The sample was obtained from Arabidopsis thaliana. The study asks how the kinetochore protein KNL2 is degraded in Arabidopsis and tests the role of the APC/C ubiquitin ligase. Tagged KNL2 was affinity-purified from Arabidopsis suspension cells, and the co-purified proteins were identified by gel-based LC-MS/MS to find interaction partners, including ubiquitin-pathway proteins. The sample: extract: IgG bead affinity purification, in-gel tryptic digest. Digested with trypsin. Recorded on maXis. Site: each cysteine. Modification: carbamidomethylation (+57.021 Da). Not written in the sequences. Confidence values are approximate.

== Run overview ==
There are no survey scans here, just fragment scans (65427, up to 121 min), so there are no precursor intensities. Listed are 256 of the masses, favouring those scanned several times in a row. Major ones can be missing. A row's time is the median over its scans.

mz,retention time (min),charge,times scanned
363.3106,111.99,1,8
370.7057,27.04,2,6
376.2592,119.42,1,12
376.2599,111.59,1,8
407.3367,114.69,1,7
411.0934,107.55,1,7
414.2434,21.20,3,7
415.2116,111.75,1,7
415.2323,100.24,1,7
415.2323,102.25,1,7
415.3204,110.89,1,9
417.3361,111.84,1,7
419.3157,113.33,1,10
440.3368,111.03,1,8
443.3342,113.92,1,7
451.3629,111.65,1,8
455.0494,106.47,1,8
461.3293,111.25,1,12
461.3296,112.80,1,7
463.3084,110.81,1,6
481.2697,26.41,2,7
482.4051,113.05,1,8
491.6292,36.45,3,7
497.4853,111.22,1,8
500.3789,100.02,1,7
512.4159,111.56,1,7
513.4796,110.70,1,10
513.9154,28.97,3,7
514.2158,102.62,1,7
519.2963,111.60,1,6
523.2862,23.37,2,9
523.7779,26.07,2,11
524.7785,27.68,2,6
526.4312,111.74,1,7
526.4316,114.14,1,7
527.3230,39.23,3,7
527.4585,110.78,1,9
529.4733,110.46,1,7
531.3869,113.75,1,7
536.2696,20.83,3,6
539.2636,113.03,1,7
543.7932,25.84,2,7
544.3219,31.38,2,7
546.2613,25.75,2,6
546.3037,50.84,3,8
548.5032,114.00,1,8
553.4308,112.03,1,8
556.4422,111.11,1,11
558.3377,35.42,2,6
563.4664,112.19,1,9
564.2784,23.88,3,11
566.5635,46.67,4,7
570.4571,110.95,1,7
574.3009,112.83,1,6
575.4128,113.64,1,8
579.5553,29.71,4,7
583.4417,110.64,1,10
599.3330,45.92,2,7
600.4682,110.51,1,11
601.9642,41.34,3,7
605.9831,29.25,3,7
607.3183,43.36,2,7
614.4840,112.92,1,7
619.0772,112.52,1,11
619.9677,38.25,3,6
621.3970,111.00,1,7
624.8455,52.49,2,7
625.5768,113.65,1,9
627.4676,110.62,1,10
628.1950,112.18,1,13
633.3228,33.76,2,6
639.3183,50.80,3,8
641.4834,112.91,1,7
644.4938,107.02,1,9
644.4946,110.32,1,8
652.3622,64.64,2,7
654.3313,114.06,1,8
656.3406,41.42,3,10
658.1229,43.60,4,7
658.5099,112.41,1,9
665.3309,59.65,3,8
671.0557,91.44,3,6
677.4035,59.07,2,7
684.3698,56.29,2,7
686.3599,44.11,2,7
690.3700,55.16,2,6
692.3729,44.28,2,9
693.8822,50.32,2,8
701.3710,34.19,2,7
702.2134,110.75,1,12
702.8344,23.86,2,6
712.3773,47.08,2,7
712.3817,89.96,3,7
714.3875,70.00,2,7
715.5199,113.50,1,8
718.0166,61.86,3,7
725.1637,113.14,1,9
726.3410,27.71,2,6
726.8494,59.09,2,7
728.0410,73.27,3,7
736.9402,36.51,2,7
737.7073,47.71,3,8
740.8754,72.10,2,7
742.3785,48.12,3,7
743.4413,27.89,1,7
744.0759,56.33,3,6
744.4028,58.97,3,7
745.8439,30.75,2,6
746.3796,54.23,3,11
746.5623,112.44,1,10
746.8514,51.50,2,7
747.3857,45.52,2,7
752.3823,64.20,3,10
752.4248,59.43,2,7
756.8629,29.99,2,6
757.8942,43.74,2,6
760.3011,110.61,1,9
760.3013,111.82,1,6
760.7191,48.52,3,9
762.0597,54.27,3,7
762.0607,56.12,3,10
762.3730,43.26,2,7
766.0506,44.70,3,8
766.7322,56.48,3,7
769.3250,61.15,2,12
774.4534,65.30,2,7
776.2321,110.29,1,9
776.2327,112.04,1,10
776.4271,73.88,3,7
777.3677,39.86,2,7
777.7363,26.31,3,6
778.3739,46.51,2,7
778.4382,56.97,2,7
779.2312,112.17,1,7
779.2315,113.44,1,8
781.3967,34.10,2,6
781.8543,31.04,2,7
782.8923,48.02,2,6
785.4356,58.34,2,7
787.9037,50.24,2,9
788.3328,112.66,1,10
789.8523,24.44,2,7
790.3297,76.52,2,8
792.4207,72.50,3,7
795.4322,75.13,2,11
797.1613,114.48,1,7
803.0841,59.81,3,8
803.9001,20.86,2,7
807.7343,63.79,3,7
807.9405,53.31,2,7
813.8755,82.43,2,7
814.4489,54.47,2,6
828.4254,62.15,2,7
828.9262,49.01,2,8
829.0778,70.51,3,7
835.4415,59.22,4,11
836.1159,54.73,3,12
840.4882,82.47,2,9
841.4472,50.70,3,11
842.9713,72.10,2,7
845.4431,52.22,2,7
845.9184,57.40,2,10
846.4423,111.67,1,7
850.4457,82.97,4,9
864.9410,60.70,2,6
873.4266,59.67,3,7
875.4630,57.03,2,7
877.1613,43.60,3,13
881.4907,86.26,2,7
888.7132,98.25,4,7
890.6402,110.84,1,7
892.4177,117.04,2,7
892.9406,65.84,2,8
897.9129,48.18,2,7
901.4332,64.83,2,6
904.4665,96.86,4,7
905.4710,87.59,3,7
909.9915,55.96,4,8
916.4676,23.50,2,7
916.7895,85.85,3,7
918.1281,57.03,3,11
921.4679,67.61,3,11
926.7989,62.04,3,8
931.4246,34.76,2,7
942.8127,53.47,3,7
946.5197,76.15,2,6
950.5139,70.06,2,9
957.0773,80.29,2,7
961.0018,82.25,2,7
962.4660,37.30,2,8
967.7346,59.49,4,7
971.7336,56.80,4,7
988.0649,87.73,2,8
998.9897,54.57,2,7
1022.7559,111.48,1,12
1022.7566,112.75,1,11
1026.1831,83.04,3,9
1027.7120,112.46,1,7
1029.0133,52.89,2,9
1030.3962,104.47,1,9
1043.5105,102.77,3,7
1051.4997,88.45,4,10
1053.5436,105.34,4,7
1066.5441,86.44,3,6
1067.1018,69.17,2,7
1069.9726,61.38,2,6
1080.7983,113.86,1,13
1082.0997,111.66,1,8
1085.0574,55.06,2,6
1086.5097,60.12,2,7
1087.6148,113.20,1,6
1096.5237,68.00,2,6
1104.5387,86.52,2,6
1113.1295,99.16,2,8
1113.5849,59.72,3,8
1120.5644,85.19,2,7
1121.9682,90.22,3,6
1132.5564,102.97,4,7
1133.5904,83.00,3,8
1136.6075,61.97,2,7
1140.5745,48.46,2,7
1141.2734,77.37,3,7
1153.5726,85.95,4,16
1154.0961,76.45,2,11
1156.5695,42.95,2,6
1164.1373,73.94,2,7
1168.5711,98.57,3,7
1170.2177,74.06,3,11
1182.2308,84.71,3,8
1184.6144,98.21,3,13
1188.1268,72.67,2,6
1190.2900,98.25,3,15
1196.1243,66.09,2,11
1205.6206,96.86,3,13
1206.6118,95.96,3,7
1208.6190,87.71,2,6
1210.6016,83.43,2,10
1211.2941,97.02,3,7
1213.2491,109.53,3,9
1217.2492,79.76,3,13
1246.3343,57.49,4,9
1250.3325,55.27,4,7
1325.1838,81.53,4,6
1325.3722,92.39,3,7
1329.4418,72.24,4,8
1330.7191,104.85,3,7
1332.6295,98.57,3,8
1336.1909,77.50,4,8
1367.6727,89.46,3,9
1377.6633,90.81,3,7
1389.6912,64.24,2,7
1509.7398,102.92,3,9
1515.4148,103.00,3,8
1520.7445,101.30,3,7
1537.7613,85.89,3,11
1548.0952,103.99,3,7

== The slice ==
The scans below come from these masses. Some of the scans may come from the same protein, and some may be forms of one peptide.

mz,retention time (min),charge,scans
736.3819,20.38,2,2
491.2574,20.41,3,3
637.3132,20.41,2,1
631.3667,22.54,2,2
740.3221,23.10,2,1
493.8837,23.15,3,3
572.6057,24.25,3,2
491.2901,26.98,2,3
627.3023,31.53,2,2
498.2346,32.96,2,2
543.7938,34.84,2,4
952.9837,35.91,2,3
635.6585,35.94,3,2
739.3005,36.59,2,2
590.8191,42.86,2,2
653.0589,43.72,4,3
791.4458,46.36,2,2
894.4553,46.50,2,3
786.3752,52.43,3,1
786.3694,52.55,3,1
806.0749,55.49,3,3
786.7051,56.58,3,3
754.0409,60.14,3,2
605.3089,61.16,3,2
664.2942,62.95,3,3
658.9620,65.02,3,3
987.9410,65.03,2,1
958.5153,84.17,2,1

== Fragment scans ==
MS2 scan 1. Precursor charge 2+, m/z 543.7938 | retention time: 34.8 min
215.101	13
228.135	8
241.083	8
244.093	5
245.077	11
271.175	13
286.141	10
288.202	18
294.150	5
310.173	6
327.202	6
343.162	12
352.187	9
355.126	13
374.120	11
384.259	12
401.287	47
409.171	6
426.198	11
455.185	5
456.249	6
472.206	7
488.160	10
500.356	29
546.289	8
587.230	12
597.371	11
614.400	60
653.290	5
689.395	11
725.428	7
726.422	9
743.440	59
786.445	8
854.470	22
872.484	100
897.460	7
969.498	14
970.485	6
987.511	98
Fragment assignments: 288.202 y2 +IR | 401.287 y3 +L | 500.356 y4 +V | 614.400 y5 +N | 743.440 y6 +E | 872.484 y7 +E | 987.511 y8 +D | 215.101 b2 +VD | 587.230 b5 +EEN | 271.175 y2-NH3 | 384.259 y3-NH3 | 597.371 y5-NH3 | 725.428 y6-H2O | 854.470 y7-H2O | 969.498 y8-H2O | 970.485 y8-NH3 | 244.093 internal-EN | 245.077 internal-DE | 327.202 internal-NVL | 343.162 internal-ENV | 374.120 internal-DEE | 472.206 internal-EENV | 488.160 internal-DEEN
Peptide call: VDEENVLIR
ID confidence: confident, 99%
Close rivals: none

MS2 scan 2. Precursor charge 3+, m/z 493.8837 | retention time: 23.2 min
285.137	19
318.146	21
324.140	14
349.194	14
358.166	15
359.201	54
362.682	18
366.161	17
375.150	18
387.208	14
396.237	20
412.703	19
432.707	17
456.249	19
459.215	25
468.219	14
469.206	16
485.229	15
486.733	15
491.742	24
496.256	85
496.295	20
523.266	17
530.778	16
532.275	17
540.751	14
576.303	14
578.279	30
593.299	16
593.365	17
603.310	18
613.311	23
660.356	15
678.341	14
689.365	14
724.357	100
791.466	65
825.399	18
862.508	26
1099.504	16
Fragment assignments: 359.201 y3 +PSR | 496.256 y4 +H | 724.357 y6 +PM | 362.682 y6(2+) | 825.399 y7 +T | 469.206 y8-NH3(2+) | 540.751 y10-H2O(2+) | 375.150 internal-GSET
Peptide call: YSMGSETPMHPSR
ID confidence: probable, 90%
Close rivals: none

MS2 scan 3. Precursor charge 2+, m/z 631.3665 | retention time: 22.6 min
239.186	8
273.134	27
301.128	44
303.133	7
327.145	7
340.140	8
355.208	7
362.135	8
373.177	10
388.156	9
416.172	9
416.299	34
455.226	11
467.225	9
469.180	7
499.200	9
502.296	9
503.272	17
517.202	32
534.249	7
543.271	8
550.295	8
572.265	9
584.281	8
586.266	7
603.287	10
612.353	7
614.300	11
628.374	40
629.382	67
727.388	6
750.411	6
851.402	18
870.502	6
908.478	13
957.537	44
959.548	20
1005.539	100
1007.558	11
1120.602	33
Fragment assignments: 550.295 y4 | 750.411 y6 +SI | 908.478 y8 +SA | 1005.539 y9 +P | 503.272 y9(2+) | 239.186 b2-H2O
Peptide call: KKPSASIFLDR
ID confidence: probable, 90%
Close rivals: none

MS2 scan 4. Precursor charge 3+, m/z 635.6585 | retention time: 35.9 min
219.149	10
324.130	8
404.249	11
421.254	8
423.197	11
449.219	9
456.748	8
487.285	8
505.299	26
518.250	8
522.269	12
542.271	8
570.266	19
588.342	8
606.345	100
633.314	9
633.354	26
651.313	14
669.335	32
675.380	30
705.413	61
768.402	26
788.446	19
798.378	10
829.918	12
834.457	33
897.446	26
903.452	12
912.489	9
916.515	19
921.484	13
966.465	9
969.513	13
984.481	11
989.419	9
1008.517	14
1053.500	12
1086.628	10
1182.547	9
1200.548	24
Fragment assignments: 404.249 y4 | 505.299 y5 +T | 606.345 y6 +T | 705.413 y7 +V | 834.457 y8 +E | 921.484 y9 +S | 1008.517 y10 +S | 829.918 y16(2+) | 903.452 y17(2+) +F | 570.266 b5 | 669.335 b6 +V | 768.402 b7 +V | 897.446 b8 +E | 449.219 b8(2+) | 984.481 b9 +S | 1200.548 b11 +SE | 487.285 y5-H2O | 588.342 y6-H2O | 651.313 b6-H2O | 966.465 b9-H2O | 1053.500 b10-H2O | 1182.547 b11-H2O | 219.149 a2 | 542.271 a5 | 324.130 internal-ADH | 423.197 internal-ADHV
Peptide call: VFADHVVESSEVTTGVTK
ID confidence: confident, 99%
Close rivals: none

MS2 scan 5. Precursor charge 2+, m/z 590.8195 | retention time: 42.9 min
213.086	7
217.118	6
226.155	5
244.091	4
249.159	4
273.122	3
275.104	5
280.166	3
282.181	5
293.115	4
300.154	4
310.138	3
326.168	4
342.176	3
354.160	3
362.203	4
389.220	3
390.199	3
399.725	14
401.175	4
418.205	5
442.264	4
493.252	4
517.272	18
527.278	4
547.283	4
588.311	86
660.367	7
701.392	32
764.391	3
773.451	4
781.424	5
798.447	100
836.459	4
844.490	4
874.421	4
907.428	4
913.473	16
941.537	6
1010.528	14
Fragment assignments: 418.205 y3 +NER | 517.272 y4 +V | 588.311 y5 +A | 701.392 y6 +L | 798.447 y7 +P | 399.725 y7(2+) | 913.473 y8 +D | 1010.528 y9 +P | 401.175 y3-NH3 | 781.424 y7-NH3 | 213.086 internal-PD | 244.091 internal-NE | 282.181 internal-PLA | 310.138 internal-PDP | 326.168 internal-LPD
Peptide call: GLPDPLAVNER
ID confidence: confident, 99%
Close rivals: none

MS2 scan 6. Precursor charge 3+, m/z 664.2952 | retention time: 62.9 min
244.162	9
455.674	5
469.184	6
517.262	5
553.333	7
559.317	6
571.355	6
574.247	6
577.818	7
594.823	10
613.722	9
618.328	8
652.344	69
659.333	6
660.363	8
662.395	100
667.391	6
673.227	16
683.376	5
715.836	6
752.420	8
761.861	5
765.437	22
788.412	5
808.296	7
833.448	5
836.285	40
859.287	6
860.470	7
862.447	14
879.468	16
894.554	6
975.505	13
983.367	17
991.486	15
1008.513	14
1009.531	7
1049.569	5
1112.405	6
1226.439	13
Fragment assignments: 652.344 y6 | 765.437 y7 +I | 879.468 y8 +N | 1008.513 y9 +E | 673.227 b6 | 836.285 b7 +Y | 983.367 b8 +F | 1112.405 b9 +E | 1226.439 b10 +N | 613.722 b10(2+) | 862.447 y8-NH3 | 991.486 y9-NH3 | 808.296 a7
Peptide call: DHM[Oxidation]TGDYFENIGGMLFK
ID confidence: probable, 90%
Close rivals: none

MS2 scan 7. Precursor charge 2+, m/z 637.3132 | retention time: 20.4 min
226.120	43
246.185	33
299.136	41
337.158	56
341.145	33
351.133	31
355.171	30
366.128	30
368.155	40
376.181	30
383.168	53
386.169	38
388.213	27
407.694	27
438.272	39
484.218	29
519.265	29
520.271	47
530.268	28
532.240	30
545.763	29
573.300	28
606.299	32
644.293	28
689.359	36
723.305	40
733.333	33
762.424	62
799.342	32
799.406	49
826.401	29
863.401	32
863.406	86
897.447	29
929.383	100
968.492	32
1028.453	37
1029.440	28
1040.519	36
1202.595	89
Fragment assignments: 246.185 y2 +VK | 762.424 y8 | 383.168 b4 | 929.383 b10 | 1028.453 b11 +V | 723.305 b8-H2O
Peptide call: SGTHEGATGMVVK
ID confidence: possible, 60%
Close rivals: none

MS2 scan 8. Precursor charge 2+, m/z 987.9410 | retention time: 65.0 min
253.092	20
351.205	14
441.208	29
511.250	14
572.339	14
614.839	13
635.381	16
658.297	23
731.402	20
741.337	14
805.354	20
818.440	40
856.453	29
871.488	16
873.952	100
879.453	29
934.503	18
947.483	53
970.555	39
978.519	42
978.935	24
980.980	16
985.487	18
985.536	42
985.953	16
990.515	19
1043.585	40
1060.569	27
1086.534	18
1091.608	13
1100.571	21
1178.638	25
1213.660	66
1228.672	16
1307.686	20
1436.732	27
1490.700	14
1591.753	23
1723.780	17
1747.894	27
Fragment assignments: 1490.700 y13 | 1591.753 y14 +T | 253.092 b2 +DH | 990.515 y9-H2O | 978.935 p-H2O(2+)
Peptide call: DHMTGDYFENIGGMLFK
ID confidence: possible, 60%
Close rivals: none

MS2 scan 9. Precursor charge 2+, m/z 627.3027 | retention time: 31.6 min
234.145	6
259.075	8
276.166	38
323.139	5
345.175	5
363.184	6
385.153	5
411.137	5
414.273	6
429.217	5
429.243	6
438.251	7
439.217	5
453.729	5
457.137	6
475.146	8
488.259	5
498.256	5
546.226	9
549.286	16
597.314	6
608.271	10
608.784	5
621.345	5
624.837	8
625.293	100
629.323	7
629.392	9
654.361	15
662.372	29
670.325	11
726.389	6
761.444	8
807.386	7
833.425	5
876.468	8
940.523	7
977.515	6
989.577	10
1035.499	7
Fragment assignments: 234.145 y2 +SK | 363.184 y3 +E | 549.286 y5 +SV | 662.372 y6 +L | 761.444 y7 +V | 876.468 y8 +D | 977.515 y9 +T | 345.175 y3-H2O | 259.075 b2-H2O | 475.146 b4-H2O
Peptide call: EM[Oxidation]TDVLSVESK
ID confidence: confident, 99%
Close rivals: none

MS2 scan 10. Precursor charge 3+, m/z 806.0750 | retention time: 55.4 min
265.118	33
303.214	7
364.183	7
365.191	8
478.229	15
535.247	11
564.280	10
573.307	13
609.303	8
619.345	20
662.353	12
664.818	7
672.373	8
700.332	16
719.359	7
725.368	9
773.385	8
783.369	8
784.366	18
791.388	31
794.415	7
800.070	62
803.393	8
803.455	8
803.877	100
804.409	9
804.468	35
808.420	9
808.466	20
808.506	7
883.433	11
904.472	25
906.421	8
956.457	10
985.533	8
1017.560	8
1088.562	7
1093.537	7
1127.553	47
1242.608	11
Fragment assignments: 303.214 y2 +KR | 662.353 y5 +ETE | 791.388 y6 +E | 904.472 y7 +L | 1017.560 y8 +L | 773.385 y13(2+) | 725.368 y18(3+) | 664.818 b11(2+) | 700.332 b12(2+) +A | 804.409 b14-H2O(2+) | 800.070 p-H2O(3+)
Peptide call: EIEEKELEEAQALLEETEKR
ID confidence: probable, 90%
Close rivals: none

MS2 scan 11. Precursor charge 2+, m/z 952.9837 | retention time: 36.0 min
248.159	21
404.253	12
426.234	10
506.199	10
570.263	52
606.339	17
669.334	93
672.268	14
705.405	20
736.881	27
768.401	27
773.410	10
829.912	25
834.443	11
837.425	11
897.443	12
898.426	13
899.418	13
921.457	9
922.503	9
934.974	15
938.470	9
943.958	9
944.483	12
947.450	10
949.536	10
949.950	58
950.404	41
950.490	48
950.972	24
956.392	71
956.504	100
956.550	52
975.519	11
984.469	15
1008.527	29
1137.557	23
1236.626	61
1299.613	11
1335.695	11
Same neutral mass as scan 4, at another charge and at about the same time. Recurring here: that scan's b8, b9, y4, y6, y7, y8, y10 and y16(2+).
Fragment assignments: 248.159 y2 +TK | 404.253 y4 +GV | 606.339 y6 +TT | 705.405 y7 +V | 834.443 y8 +E | 1008.527 y10 +SS | 1137.557 y11 +E | 1236.626 y12 +V | 1335.695 y13 +V | 736.881 y14(2+) +H | 829.912 y16(2+) +AD | 570.263 b5 | 669.334 b6 +V | 768.401 b7 +V | 897.443 b8 +E | 984.469 b9 +S | 1299.613 b12 +SEV
Peptide call: VFADHVVESSEVTTGVTK
ID confidence: confident, 99%
Close rivals: none

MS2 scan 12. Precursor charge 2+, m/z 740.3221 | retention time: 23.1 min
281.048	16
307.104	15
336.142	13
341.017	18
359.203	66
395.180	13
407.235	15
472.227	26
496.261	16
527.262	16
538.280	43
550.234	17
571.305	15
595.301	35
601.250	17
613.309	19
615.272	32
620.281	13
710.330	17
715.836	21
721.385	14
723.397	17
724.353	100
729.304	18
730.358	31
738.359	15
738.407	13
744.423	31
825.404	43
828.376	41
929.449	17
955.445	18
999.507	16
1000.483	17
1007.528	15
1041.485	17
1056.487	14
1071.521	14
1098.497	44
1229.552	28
The same neutral mass as scan 2, in a different charge state and at about the same time. Shared peaks include that scan's y3, y4, y6 and y7.
Fragment assignments: 359.203 y3 +PSR | 496.261 y4 +H | 724.353 y6 +PM | 825.404 y7 +T | 1041.485 y9 +SE | 1098.497 y10 +G | 615.272 y11(2+) +M
Peptide call: YSMGSETPMHPSR
ID confidence: confident, 99%
Close rivals: none

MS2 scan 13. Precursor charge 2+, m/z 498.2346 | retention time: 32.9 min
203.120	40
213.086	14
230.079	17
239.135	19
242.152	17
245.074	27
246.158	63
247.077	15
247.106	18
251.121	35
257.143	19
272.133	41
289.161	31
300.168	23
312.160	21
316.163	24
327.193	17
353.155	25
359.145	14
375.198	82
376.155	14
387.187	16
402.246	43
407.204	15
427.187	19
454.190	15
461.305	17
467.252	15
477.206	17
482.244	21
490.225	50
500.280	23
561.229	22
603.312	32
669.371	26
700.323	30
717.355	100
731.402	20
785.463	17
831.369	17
Fragment assignments: 246.158 y2 +AR | 375.198 y3 +E | 490.225 y4 +D | 603.312 y5 +I | 717.355 y6 +N | 700.323 y6-NH3 | 831.369 y7-NH3 | 251.121 a2
Peptide call: FMNIDEAR
ID confidence: confident, 99%
Close rivals: none

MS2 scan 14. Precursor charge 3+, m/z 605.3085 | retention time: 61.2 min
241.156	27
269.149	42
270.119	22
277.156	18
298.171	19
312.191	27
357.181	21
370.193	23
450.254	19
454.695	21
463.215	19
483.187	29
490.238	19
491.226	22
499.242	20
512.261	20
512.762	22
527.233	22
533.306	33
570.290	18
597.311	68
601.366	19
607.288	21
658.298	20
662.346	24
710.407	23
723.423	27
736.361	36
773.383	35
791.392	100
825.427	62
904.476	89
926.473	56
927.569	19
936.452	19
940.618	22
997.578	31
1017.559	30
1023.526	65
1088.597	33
Against scan 10, the neutral mass is about 602.30 Da lighter. Shared peaks include that scan's y5, y6, y7, y8 and y13(2+).
Fragment assignments: 533.306 y4 | 662.346 y5 +E | 791.392 y6 +E | 904.476 y7 +L | 1017.559 y8 +L | 1088.597 y9 +A | 773.383 y13(2+) | 269.149 b2 +[Delta:H(2)C(2)]-EL | 527.233 b4 +EE | 1023.526 b9 | 241.156 a2 | 370.193 a3 | 499.242 a4
Peptide call: [Delta:H(2)C(2)]-ELEEAQALLEETEKR
ID confidence: probable, 85%
Close rivals: none

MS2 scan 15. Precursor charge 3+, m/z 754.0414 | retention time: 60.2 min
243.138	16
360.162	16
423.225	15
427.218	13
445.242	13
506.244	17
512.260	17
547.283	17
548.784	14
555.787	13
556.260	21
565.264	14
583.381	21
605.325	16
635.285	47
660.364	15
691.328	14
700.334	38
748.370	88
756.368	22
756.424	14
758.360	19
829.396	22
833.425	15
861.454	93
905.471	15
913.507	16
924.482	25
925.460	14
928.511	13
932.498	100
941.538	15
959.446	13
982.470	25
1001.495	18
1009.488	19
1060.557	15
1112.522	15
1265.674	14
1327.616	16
Relative to scan 10, this peptide measures about 156.10 Da lighter. Shared peaks include that scan's b12(2+). Moved by the same mass: that scan's y5 to 506.244 (y4 here), y6 to 635.285 (y5 here), y7 to 748.370 (y6 here), y8 to 861.454 (y7 here).
Fragment assignments: 506.244 y4 | 635.285 y5 +E | 748.370 y6 +L | 861.454 y7 +L | 932.498 y8 +A | 1060.557 y9 +Q | 1009.488 y17(2+) | 243.138 b2 +EI | 758.360 b6 | 565.264 b9(2+) +LEE | 700.334 b12(2+) +AQA | 427.218 b7-H2O(2+) | 982.470 b8-H2O | 556.260 b9-H2O(2+) | 691.328 b12-H2O(2+)
Peptide call: EIEEKELEEAQALLEETEK
ID confidence: confident, 99%
Close rivals: none

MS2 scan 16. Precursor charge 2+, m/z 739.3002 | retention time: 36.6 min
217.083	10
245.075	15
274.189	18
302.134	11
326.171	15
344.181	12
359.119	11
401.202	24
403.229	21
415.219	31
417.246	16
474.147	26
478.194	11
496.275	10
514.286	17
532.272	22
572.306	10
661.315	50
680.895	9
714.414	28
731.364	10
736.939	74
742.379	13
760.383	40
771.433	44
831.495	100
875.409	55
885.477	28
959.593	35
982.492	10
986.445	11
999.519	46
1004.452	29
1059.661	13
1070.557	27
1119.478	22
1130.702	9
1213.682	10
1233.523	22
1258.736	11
Fragment assignments: 417.246 y3 +LER | 532.272 y4 +D | 661.315 y5 +E | 760.383 y6 +V | 875.409 y7 +D | 1004.452 y8 +E | 1119.478 y9 +D | 1233.523 y10 +N | 245.075 b2 +DE | 359.119 b3 +N | 474.147 b4 +D | 742.379 y6-H2O | 986.445 y8-H2O | 217.083 a2
Peptide call: DENDEDVEDLER
ID confidence: confident, 99%
Close rivals: none

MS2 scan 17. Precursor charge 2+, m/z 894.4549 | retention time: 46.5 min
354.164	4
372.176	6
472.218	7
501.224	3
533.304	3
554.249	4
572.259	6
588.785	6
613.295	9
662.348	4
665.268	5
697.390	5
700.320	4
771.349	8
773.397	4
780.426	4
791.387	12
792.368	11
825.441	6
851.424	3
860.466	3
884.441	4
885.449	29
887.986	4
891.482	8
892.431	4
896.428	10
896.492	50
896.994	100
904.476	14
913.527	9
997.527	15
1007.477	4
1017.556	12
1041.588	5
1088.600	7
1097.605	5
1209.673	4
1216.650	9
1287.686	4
Compared with scan 14, this peptide measures about 26.01 Da lighter. Recurring here: scan 14's y4, y5, y6, y7, y8, y9 and y13(2+). Moved by the same mass: scan 14's b4 to 501.224, b9 to 997.527.
Fragment assignments: 533.304 y4 | 662.348 y5 +E | 791.387 y6 +E | 904.476 y7 +L | 1017.556 y8 +L | 1088.600 y9 +A | 1216.650 y10 +Q | 1287.686 y11 +A | 773.397 y13(2+) +EE | 372.176 b3 +ELE | 501.224 b4 +E | 572.259 b5 +A | 700.320 b6 +Q | 771.349 b7 +A | 884.441 b8 +L | 997.527 b9 +L | 354.164 b3-H2O | 554.249 b5-H2O | 885.449 p-H2O(2+)
Peptide call: ELEEAQALLEETEKR
ID confidence: confident, 99%
Close rivals: none

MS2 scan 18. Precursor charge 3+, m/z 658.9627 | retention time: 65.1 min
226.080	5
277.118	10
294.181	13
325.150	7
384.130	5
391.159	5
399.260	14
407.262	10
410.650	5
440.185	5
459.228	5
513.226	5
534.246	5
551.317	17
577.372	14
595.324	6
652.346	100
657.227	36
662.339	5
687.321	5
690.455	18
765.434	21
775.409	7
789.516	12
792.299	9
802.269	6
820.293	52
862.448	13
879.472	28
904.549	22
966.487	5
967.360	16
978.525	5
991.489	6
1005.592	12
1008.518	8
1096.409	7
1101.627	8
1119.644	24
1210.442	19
Relative to scan 6, the neutral mass is about 16.00 Da lighter. The peaks in common include that scan's y6, y7, y8 and y9. Moved by the same mass: that scan's b6 to 657.227, b7 to 820.293, b8 to 967.360, b9 to 1096.409, b10 to 1210.442.
Fragment assignments: 294.181 y2 +FK | 407.262 y3 +L | 595.324 y5 +GM | 652.346 y6 +G | 765.434 y7 +I | 879.472 y8 +N | 1008.518 y9 +E | 384.130 b3 +DHM | 657.227 b6 +TGD | 820.293 b7 +Y | 410.650 b7(2+) | 967.360 b8 +F | 1096.409 b9 +E | 1210.442 b10 +N | 862.448 y8-NH3 | 991.489 y9-NH3 | 802.269 b7-H2O | 792.299 a7 | 277.118 internal-FE | 391.159 internal-FEN
Peptide call: DHMTGDYFENIGGMLFK
ID confidence: confident, 99%
Close rivals: none

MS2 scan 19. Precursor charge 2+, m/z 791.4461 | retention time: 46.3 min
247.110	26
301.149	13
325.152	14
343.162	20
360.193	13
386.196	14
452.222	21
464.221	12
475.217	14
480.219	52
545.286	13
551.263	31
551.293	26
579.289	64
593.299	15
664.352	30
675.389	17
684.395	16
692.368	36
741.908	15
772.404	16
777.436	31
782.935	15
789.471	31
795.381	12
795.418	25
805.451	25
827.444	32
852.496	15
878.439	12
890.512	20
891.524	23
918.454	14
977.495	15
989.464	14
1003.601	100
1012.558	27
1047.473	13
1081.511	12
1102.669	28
Fragment assignments: 551.263 y5 | 664.352 y6 +L | 777.436 y7 +I | 890.512 y8 +I | 1003.601 y9 +L | 1102.669 y10 +V | 684.395 y12(2+) +QH | 741.908 y13(2+) +D | 343.162 b3 +VDQ | 480.219 b4 +H | 579.289 b5 +V | 692.368 b6 +L | 805.451 b7 +I | 675.389 y12-H2O(2+) | 325.152 b3-H2O | 452.222 a4 | 551.293 a5 | 782.935 p-NH3(2+)
Peptide call: VDQHVLIILSDTTK
ID confidence: confident, 99%
Close rivals: none

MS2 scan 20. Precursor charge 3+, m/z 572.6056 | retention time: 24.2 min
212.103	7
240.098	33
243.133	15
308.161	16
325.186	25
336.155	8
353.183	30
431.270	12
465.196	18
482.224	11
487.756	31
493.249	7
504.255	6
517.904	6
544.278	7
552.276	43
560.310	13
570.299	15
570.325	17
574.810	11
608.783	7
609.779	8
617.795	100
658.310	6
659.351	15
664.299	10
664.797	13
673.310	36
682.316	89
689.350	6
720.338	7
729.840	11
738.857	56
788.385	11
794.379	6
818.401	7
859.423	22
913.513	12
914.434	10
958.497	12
Fragment assignments: 431.270 y3 +QKR | 560.310 y4 +E | 689.350 y5 +E | 818.401 y6 +E | 487.756 y7(2+) +R | 552.276 y8(2+) +E | 617.795 y9(2+) +M | 682.316 y10(2+) +E | 738.857 y11(2+) +L | 240.098 b2 +[Gln->pyro-Glu]-QQ | 353.183 b3 +L | 482.224 b4 +E | 608.783 y9-H2O(2+) | 673.310 y10-H2O(2+) | 794.379 y12-NH3(2+) | 336.155 b3-NH3 | 465.196 b4-NH3 | 212.103 a2 | 325.186 a3 | 243.133 internal-LE
Peptide call: [Gln->pyro-Glu]-QQLEMEREEEQKR
ID confidence: confident, 99%
Close rivals: none

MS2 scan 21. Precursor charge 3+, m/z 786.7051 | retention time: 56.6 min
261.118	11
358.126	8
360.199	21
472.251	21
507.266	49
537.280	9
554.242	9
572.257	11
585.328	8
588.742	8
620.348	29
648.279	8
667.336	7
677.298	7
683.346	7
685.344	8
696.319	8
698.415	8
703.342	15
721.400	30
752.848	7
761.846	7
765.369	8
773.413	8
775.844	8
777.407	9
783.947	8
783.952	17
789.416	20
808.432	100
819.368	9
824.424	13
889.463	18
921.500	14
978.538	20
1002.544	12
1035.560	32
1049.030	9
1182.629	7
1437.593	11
Fragment assignments: 360.199 y3 +ANR | 507.266 y4 +F | 620.348 y5 +L | 721.400 y6 +T | 808.432 y7 +S | 978.538 y9 +GL | 1035.560 y10 +G | 1182.629 y11 +F | 703.342 b6 | 588.742 b11(2+) | 1437.593 b14 +FGG | 775.844 b15(2+) +L
Peptide call: FNKPSEN[Deamidated]GEGDFGGLSTLFANR
ID confidence: likely, 80%
Close rivals: none

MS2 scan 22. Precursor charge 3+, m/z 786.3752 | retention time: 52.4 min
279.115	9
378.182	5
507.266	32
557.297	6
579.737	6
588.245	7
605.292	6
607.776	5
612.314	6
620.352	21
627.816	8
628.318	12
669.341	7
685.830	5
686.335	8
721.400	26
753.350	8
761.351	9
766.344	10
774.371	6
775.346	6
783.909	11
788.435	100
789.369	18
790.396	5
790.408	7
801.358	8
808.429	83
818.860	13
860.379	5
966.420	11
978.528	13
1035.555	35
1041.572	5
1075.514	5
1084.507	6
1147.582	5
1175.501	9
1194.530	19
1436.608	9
Fragment assignments: 507.266 y4 | 620.352 y5 +L | 721.400 y6 +T | 808.429 y7 +S | 978.528 y9 +GL | 1035.555 y10 +G | 1175.501 b11 | 588.245 b11(2+) | 1436.608 b14 +FGG | 775.346 b15(2+) +L | 818.860 b16(2+) +S | 790.408 y7-H2O | 579.737 b11-NH3(2+) | 766.344 b15-H2O(2+) | 860.379 b17-H2O(2+)
Peptide call: FNKPSENGEGDFGGLSTLFANR
ID confidence: probable, 90%
Close rivals: none

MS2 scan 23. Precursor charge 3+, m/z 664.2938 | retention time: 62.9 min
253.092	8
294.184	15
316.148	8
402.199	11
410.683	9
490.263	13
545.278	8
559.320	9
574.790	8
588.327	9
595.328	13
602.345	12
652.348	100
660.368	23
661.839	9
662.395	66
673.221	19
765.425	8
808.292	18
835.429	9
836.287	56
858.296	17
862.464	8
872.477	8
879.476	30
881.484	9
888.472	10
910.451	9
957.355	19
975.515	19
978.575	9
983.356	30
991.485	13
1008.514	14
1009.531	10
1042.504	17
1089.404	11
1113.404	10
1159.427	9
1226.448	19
The same precursor as scan 6 and at about the same time. Shared peaks include scan 6's b6, b7, b8, b10, y6, y7, y8 and y9.
Fragment assignments: 294.184 y2 +FK | 595.328 y5 +GML | 652.348 y6 +G | 765.425 y7 +I | 879.476 y8 +N | 1008.514 y9 +E | 253.092 b2 +DH | 673.221 b6 | 836.287 b7 +Y | 983.356 b8 +F | 1226.448 b10 +EN | 862.464 y8-NH3 | 991.485 y9-NH3 | 808.292 a7
Peptide call: DHM[Oxidation]TGDYFENIGGMLFK
ID confidence: confident, 99%
Close rivals: none

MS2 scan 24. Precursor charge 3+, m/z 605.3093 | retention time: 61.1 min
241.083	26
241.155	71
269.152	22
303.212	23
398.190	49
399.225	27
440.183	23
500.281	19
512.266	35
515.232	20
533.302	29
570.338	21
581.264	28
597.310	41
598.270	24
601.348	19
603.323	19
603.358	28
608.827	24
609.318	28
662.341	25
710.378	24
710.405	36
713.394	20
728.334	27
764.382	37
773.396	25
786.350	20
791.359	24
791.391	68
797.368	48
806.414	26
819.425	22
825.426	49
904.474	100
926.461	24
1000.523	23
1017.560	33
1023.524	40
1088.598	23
Same precursor as scan 14 and at about the same time. Recurring here: scan 14's b9, y4, y5, y6, y7, y8, y9 and y13(2+).
Fragment assignments: 303.212 y2 +KR | 533.302 y4 +TE | 662.341 y5 +E | 791.391 y6 +E | 904.474 y7 +L | 1017.560 y8 +L | 1088.598 y9 +A | 608.827 y10(2+) +Q | 773.396 y13(2+) +EEA | 269.152 b2 +[Delta:H(2)C(2)]-EL | 398.190 b3 +E | 598.270 b5 +EA | 797.368 b7 +QA | 1023.524 b9 +LL | 1000.523 y8-NH3 | 500.281 y8-H2O(2+) | 764.382 y13-H2O(2+) | 241.155 a2
Peptide call: [Delta:H(2)C(2)]-ELEEAQALLEETEKR
ID confidence: probable, 90%
Close rivals: none

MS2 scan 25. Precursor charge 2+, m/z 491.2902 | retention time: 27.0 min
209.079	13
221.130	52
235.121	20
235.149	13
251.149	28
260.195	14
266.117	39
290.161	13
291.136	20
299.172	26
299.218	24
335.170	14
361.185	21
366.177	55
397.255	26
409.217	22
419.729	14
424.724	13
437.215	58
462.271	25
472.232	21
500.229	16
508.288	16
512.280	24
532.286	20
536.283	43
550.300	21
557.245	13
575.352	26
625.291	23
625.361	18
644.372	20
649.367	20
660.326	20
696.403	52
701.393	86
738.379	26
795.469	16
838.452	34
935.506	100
Fragment assignments: 260.195 y2 +LK | 397.255 y3 +H | 512.280 y4 +D | 625.361 y5 +L | 696.403 y6 +A | 795.469 y7 +V
Peptide call: SVVALDHLK
ID confidence: probable, 90%
Close rivals: none

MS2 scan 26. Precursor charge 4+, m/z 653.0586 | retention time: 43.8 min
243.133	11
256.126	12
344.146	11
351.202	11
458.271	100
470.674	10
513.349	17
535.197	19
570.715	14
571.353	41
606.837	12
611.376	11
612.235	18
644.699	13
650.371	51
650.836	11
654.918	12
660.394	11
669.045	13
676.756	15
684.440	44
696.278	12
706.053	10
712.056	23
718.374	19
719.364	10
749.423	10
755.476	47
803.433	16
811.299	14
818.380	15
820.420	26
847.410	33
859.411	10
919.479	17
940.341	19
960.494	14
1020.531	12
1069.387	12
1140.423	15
Fragment assignments: 458.271 y4 | 571.353 y5 +L | 684.440 y6 +L | 755.476 y7 +A | 696.278 b5 | 811.299 b6 +D | 940.341 b7 +E | 470.674 b7(2+) | 1069.387 b8 +E | 535.197 b8(2+) | 1140.423 b9 +A | 570.715 b9(2+) | 612.235 b10-H2O(2+) | 676.756 b11-H2O(2+)
Peptide call: HHEEYDEEATEVEQQALLPSVR
ID confidence: probable, 90%
Close rivals: none

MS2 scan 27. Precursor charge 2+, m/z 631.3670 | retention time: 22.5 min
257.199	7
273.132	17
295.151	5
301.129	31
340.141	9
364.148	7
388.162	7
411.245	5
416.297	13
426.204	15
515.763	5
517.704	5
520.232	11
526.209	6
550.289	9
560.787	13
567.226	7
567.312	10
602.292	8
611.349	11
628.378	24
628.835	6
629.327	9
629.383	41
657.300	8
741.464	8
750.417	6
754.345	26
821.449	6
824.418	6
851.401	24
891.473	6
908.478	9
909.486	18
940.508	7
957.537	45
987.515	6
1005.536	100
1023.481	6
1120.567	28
Same precursor as scan 3 and at about the same time. Shared peaks include that scan's y4, y6, y8 and y9.
Fragment assignments: 550.289 y4 | 750.417 y6 +SI | 821.449 y7 +A | 908.478 y8 +S | 1005.536 y9 +P | 567.312 y10(2+) +K | 257.199 b2 +KK | 891.473 y8-NH3 | 987.515 y9-H2O
Peptide call: KKPSASIFLDR
ID confidence: confident, 99%
Close rivals: none

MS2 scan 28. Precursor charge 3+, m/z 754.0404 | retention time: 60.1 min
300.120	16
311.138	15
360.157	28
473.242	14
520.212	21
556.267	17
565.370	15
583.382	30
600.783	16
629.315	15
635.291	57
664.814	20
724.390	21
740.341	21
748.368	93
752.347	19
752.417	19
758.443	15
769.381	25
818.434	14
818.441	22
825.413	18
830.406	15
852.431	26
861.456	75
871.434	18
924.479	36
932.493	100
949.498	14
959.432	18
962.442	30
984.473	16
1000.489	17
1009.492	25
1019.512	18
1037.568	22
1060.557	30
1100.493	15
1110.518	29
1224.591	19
The same precursor as scan 15 and at about the same time. The peaks in common include that scan's y5, y6, y7, y8, y9 and y17(2+).
Fragment assignments: 635.291 y5 | 748.368 y6 +L | 861.456 y7 +L | 932.493 y8 +A | 1060.557 y9 +Q | 1009.492 y17(2+) | 629.315 b5 | 871.434 b7 +EL | 1000.489 b8 +E | 600.783 b10(2+) +EA | 664.814 b11(2+) +Q | 740.341 b6-H2O | 556.267 b9-H2O(2+) | 984.473 b17-NH3(2+)
Peptide call: EIEEKELEEAQALLEETEK
ID confidence: confident, 99%
Close rivals: none

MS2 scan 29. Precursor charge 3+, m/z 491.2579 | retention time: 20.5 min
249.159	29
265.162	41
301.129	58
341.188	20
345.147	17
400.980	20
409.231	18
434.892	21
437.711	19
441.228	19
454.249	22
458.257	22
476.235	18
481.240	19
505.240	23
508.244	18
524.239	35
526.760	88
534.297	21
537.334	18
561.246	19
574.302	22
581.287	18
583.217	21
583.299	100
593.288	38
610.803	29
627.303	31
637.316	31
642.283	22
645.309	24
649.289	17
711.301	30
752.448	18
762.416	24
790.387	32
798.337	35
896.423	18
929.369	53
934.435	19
Fragment assignments: 762.416 y8 | 637.316 y13(2+)
Peptide call: VVSGTHEGATGMVVK
ID confidence: possible, 60%
Close rivals: none

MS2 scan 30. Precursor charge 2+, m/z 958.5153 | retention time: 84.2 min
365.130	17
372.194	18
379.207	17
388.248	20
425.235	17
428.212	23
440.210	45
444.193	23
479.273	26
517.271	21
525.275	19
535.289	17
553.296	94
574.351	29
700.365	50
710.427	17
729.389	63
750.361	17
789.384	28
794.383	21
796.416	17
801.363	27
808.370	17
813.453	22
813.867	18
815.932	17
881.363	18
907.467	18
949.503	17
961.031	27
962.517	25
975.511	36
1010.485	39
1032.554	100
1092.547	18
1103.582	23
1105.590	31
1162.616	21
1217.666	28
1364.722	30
Fragment assignments: none
Peptide call: no reliable match

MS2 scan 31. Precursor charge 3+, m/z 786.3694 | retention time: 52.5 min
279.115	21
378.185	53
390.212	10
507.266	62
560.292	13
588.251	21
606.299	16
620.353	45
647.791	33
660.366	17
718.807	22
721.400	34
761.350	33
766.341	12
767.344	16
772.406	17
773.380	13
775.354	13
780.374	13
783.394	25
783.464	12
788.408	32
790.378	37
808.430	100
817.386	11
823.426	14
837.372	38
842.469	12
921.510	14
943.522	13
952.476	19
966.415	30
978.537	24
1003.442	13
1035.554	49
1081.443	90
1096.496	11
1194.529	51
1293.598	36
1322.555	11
Same precursor as scan 22 and at about the same time. Shared peaks include scan 22's b11(2+), b15(2+), y4, y5, y6, y7, y9 and y10.
Fragment assignments: 507.266 y4 | 620.353 y5 +L | 721.400 y6 +T | 808.430 y7 +S | 921.510 y8 +L | 978.537 y9 +G | 1035.554 y10 +G | 390.212 b3 +FNK | 817.386 b7 | 1003.442 b9 +GE | 588.251 b11(2+) +GD | 1322.555 b12 +F | 718.807 b14(2+) +GG | 775.354 b15(2+) +L | 766.341 b15-H2O(2+) | 780.374 p-H2O(3+)
Peptide call: FNKPSENGEGDFGGLSTLFANR
ID confidence: probable, 90%
Close rivals: none

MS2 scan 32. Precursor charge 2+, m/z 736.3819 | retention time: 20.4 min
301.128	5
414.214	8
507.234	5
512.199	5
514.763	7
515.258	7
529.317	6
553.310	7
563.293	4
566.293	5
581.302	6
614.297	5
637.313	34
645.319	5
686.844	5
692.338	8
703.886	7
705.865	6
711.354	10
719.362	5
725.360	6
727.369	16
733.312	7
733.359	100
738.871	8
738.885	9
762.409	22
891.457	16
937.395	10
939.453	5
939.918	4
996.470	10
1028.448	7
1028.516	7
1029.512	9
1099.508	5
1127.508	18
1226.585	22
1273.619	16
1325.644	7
Fragment assignments: 762.409 y8 | 891.457 y9 +E | 1028.516 y10 +H | 514.763 y10(2+) | 1273.619 y13 +SGT | 637.313 y13(2+) | 686.844 y14(2+) +V | 581.302 b6 | 939.453 b10 | 996.470 b11 +G | 1127.508 b12 +M | 1226.585 b13 +V | 1325.644 b14 +V | 563.293 b6-H2O | 692.338 b7-H2O | 553.310 a6 | 727.369 p-H2O(2+)
Peptide call: VVSGTHEGATGMVVK
ID confidence: confident, 99%
Close rivals: none

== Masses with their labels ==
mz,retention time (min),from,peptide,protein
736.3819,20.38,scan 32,VVSGTHEGATGMVVK,At4g08350
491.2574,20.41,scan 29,VVSGTHEGATGMVVK (uncertain),"At4g08350, if the peptide is right"
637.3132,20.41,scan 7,SGTHEGATGMVVK (uncertain),"At4g08350, if the peptide is right"
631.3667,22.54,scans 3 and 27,KKPSASIFLDR,At4g08350
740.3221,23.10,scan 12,YSMGSETPMHPSR,At4g08350
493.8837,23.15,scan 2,YSMGSETPMHPSR,At4g08350
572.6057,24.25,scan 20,[Gln->pyro-Glu]-QQLEMEREEEQKR,TIF3A1
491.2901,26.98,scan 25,SVVALDHLK,At4g08350
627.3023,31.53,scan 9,EM[Oxidation]TDVLSVESK,At4g08350
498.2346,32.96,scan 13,FMNIDEAR,At4g08350 (or a close relative)
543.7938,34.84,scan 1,VDEENVLIR,At4g08350 (or a close relative)
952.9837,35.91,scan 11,VFADHVVESSEVTTGVTK,At4g08350
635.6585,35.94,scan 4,VFADHVVESSEVTTGVTK,At4g08350
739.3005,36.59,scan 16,DENDEDVEDLER,At4g08350
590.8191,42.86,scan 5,GLPDPLAVNER,At4g08350
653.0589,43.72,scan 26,HHEEYDEEATEVEQQALLPSVR,At4g08350
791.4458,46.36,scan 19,VDQHVLIILSDTTK,At4g08350
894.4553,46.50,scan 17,ELEEAQALLEETEKR,TIF3A1
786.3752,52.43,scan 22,FNKPSENGEGDFGGLSTLFANR,At4g08350
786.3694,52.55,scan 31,FNKPSENGEGDFGGLSTLFANR,At4g08350
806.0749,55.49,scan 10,EIEEKELEEAQALLEETEKR,TIF3A1
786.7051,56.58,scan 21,FNKPSEN[Deamidated]GEGDFGGLSTLFANR (uncertain),"At4g08350, if the peptide is right"
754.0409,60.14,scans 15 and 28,EIEEKELEEAQALLEETEK,TIF3A1
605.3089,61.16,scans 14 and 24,[Delta:H(2)C(2)]-ELEEAQALLEETEKR,TIF3A1
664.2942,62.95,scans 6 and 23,DHM[Oxidation]TGDYFENIGGMLFK,At4g08350
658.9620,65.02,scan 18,DHMTGDYFENIGGMLFK,At4g08350
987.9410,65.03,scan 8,DHMTGDYFENIGGMLFK (uncertain),"At4g08350, if the peptide is right"
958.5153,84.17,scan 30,not assigned,-

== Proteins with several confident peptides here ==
- Scans 1, 2, 3, 4, 5, 6, 9, 11, 12, 13, 16, 18, 19, 22, 23, 25, 26, 27, 31 and 32: 14 peptides of Putative transcription elongation factor SPT5 homolog 1 (At4g08350, Q9STN3). These scans cover residues 83-93, 138-149, 159-180, 216-224, 260-270, 338-345, 356-372, 400-421, 449-457, 462-472, 486-514, 519-536 and 772-784 of its 1041 residues. 2 of the peptides could also come from a close relative. Scans 7, 8, 21 and 29 may belong here too.
- Scans 10, 14, 15, 17, 20, 24 and 28: 4 peptides of Eukaryotic translation initiation factor 3 subunit A (TIF3A1, Q9LD55). These scans cover residues 581-593 and 623-642 of its 987 residues.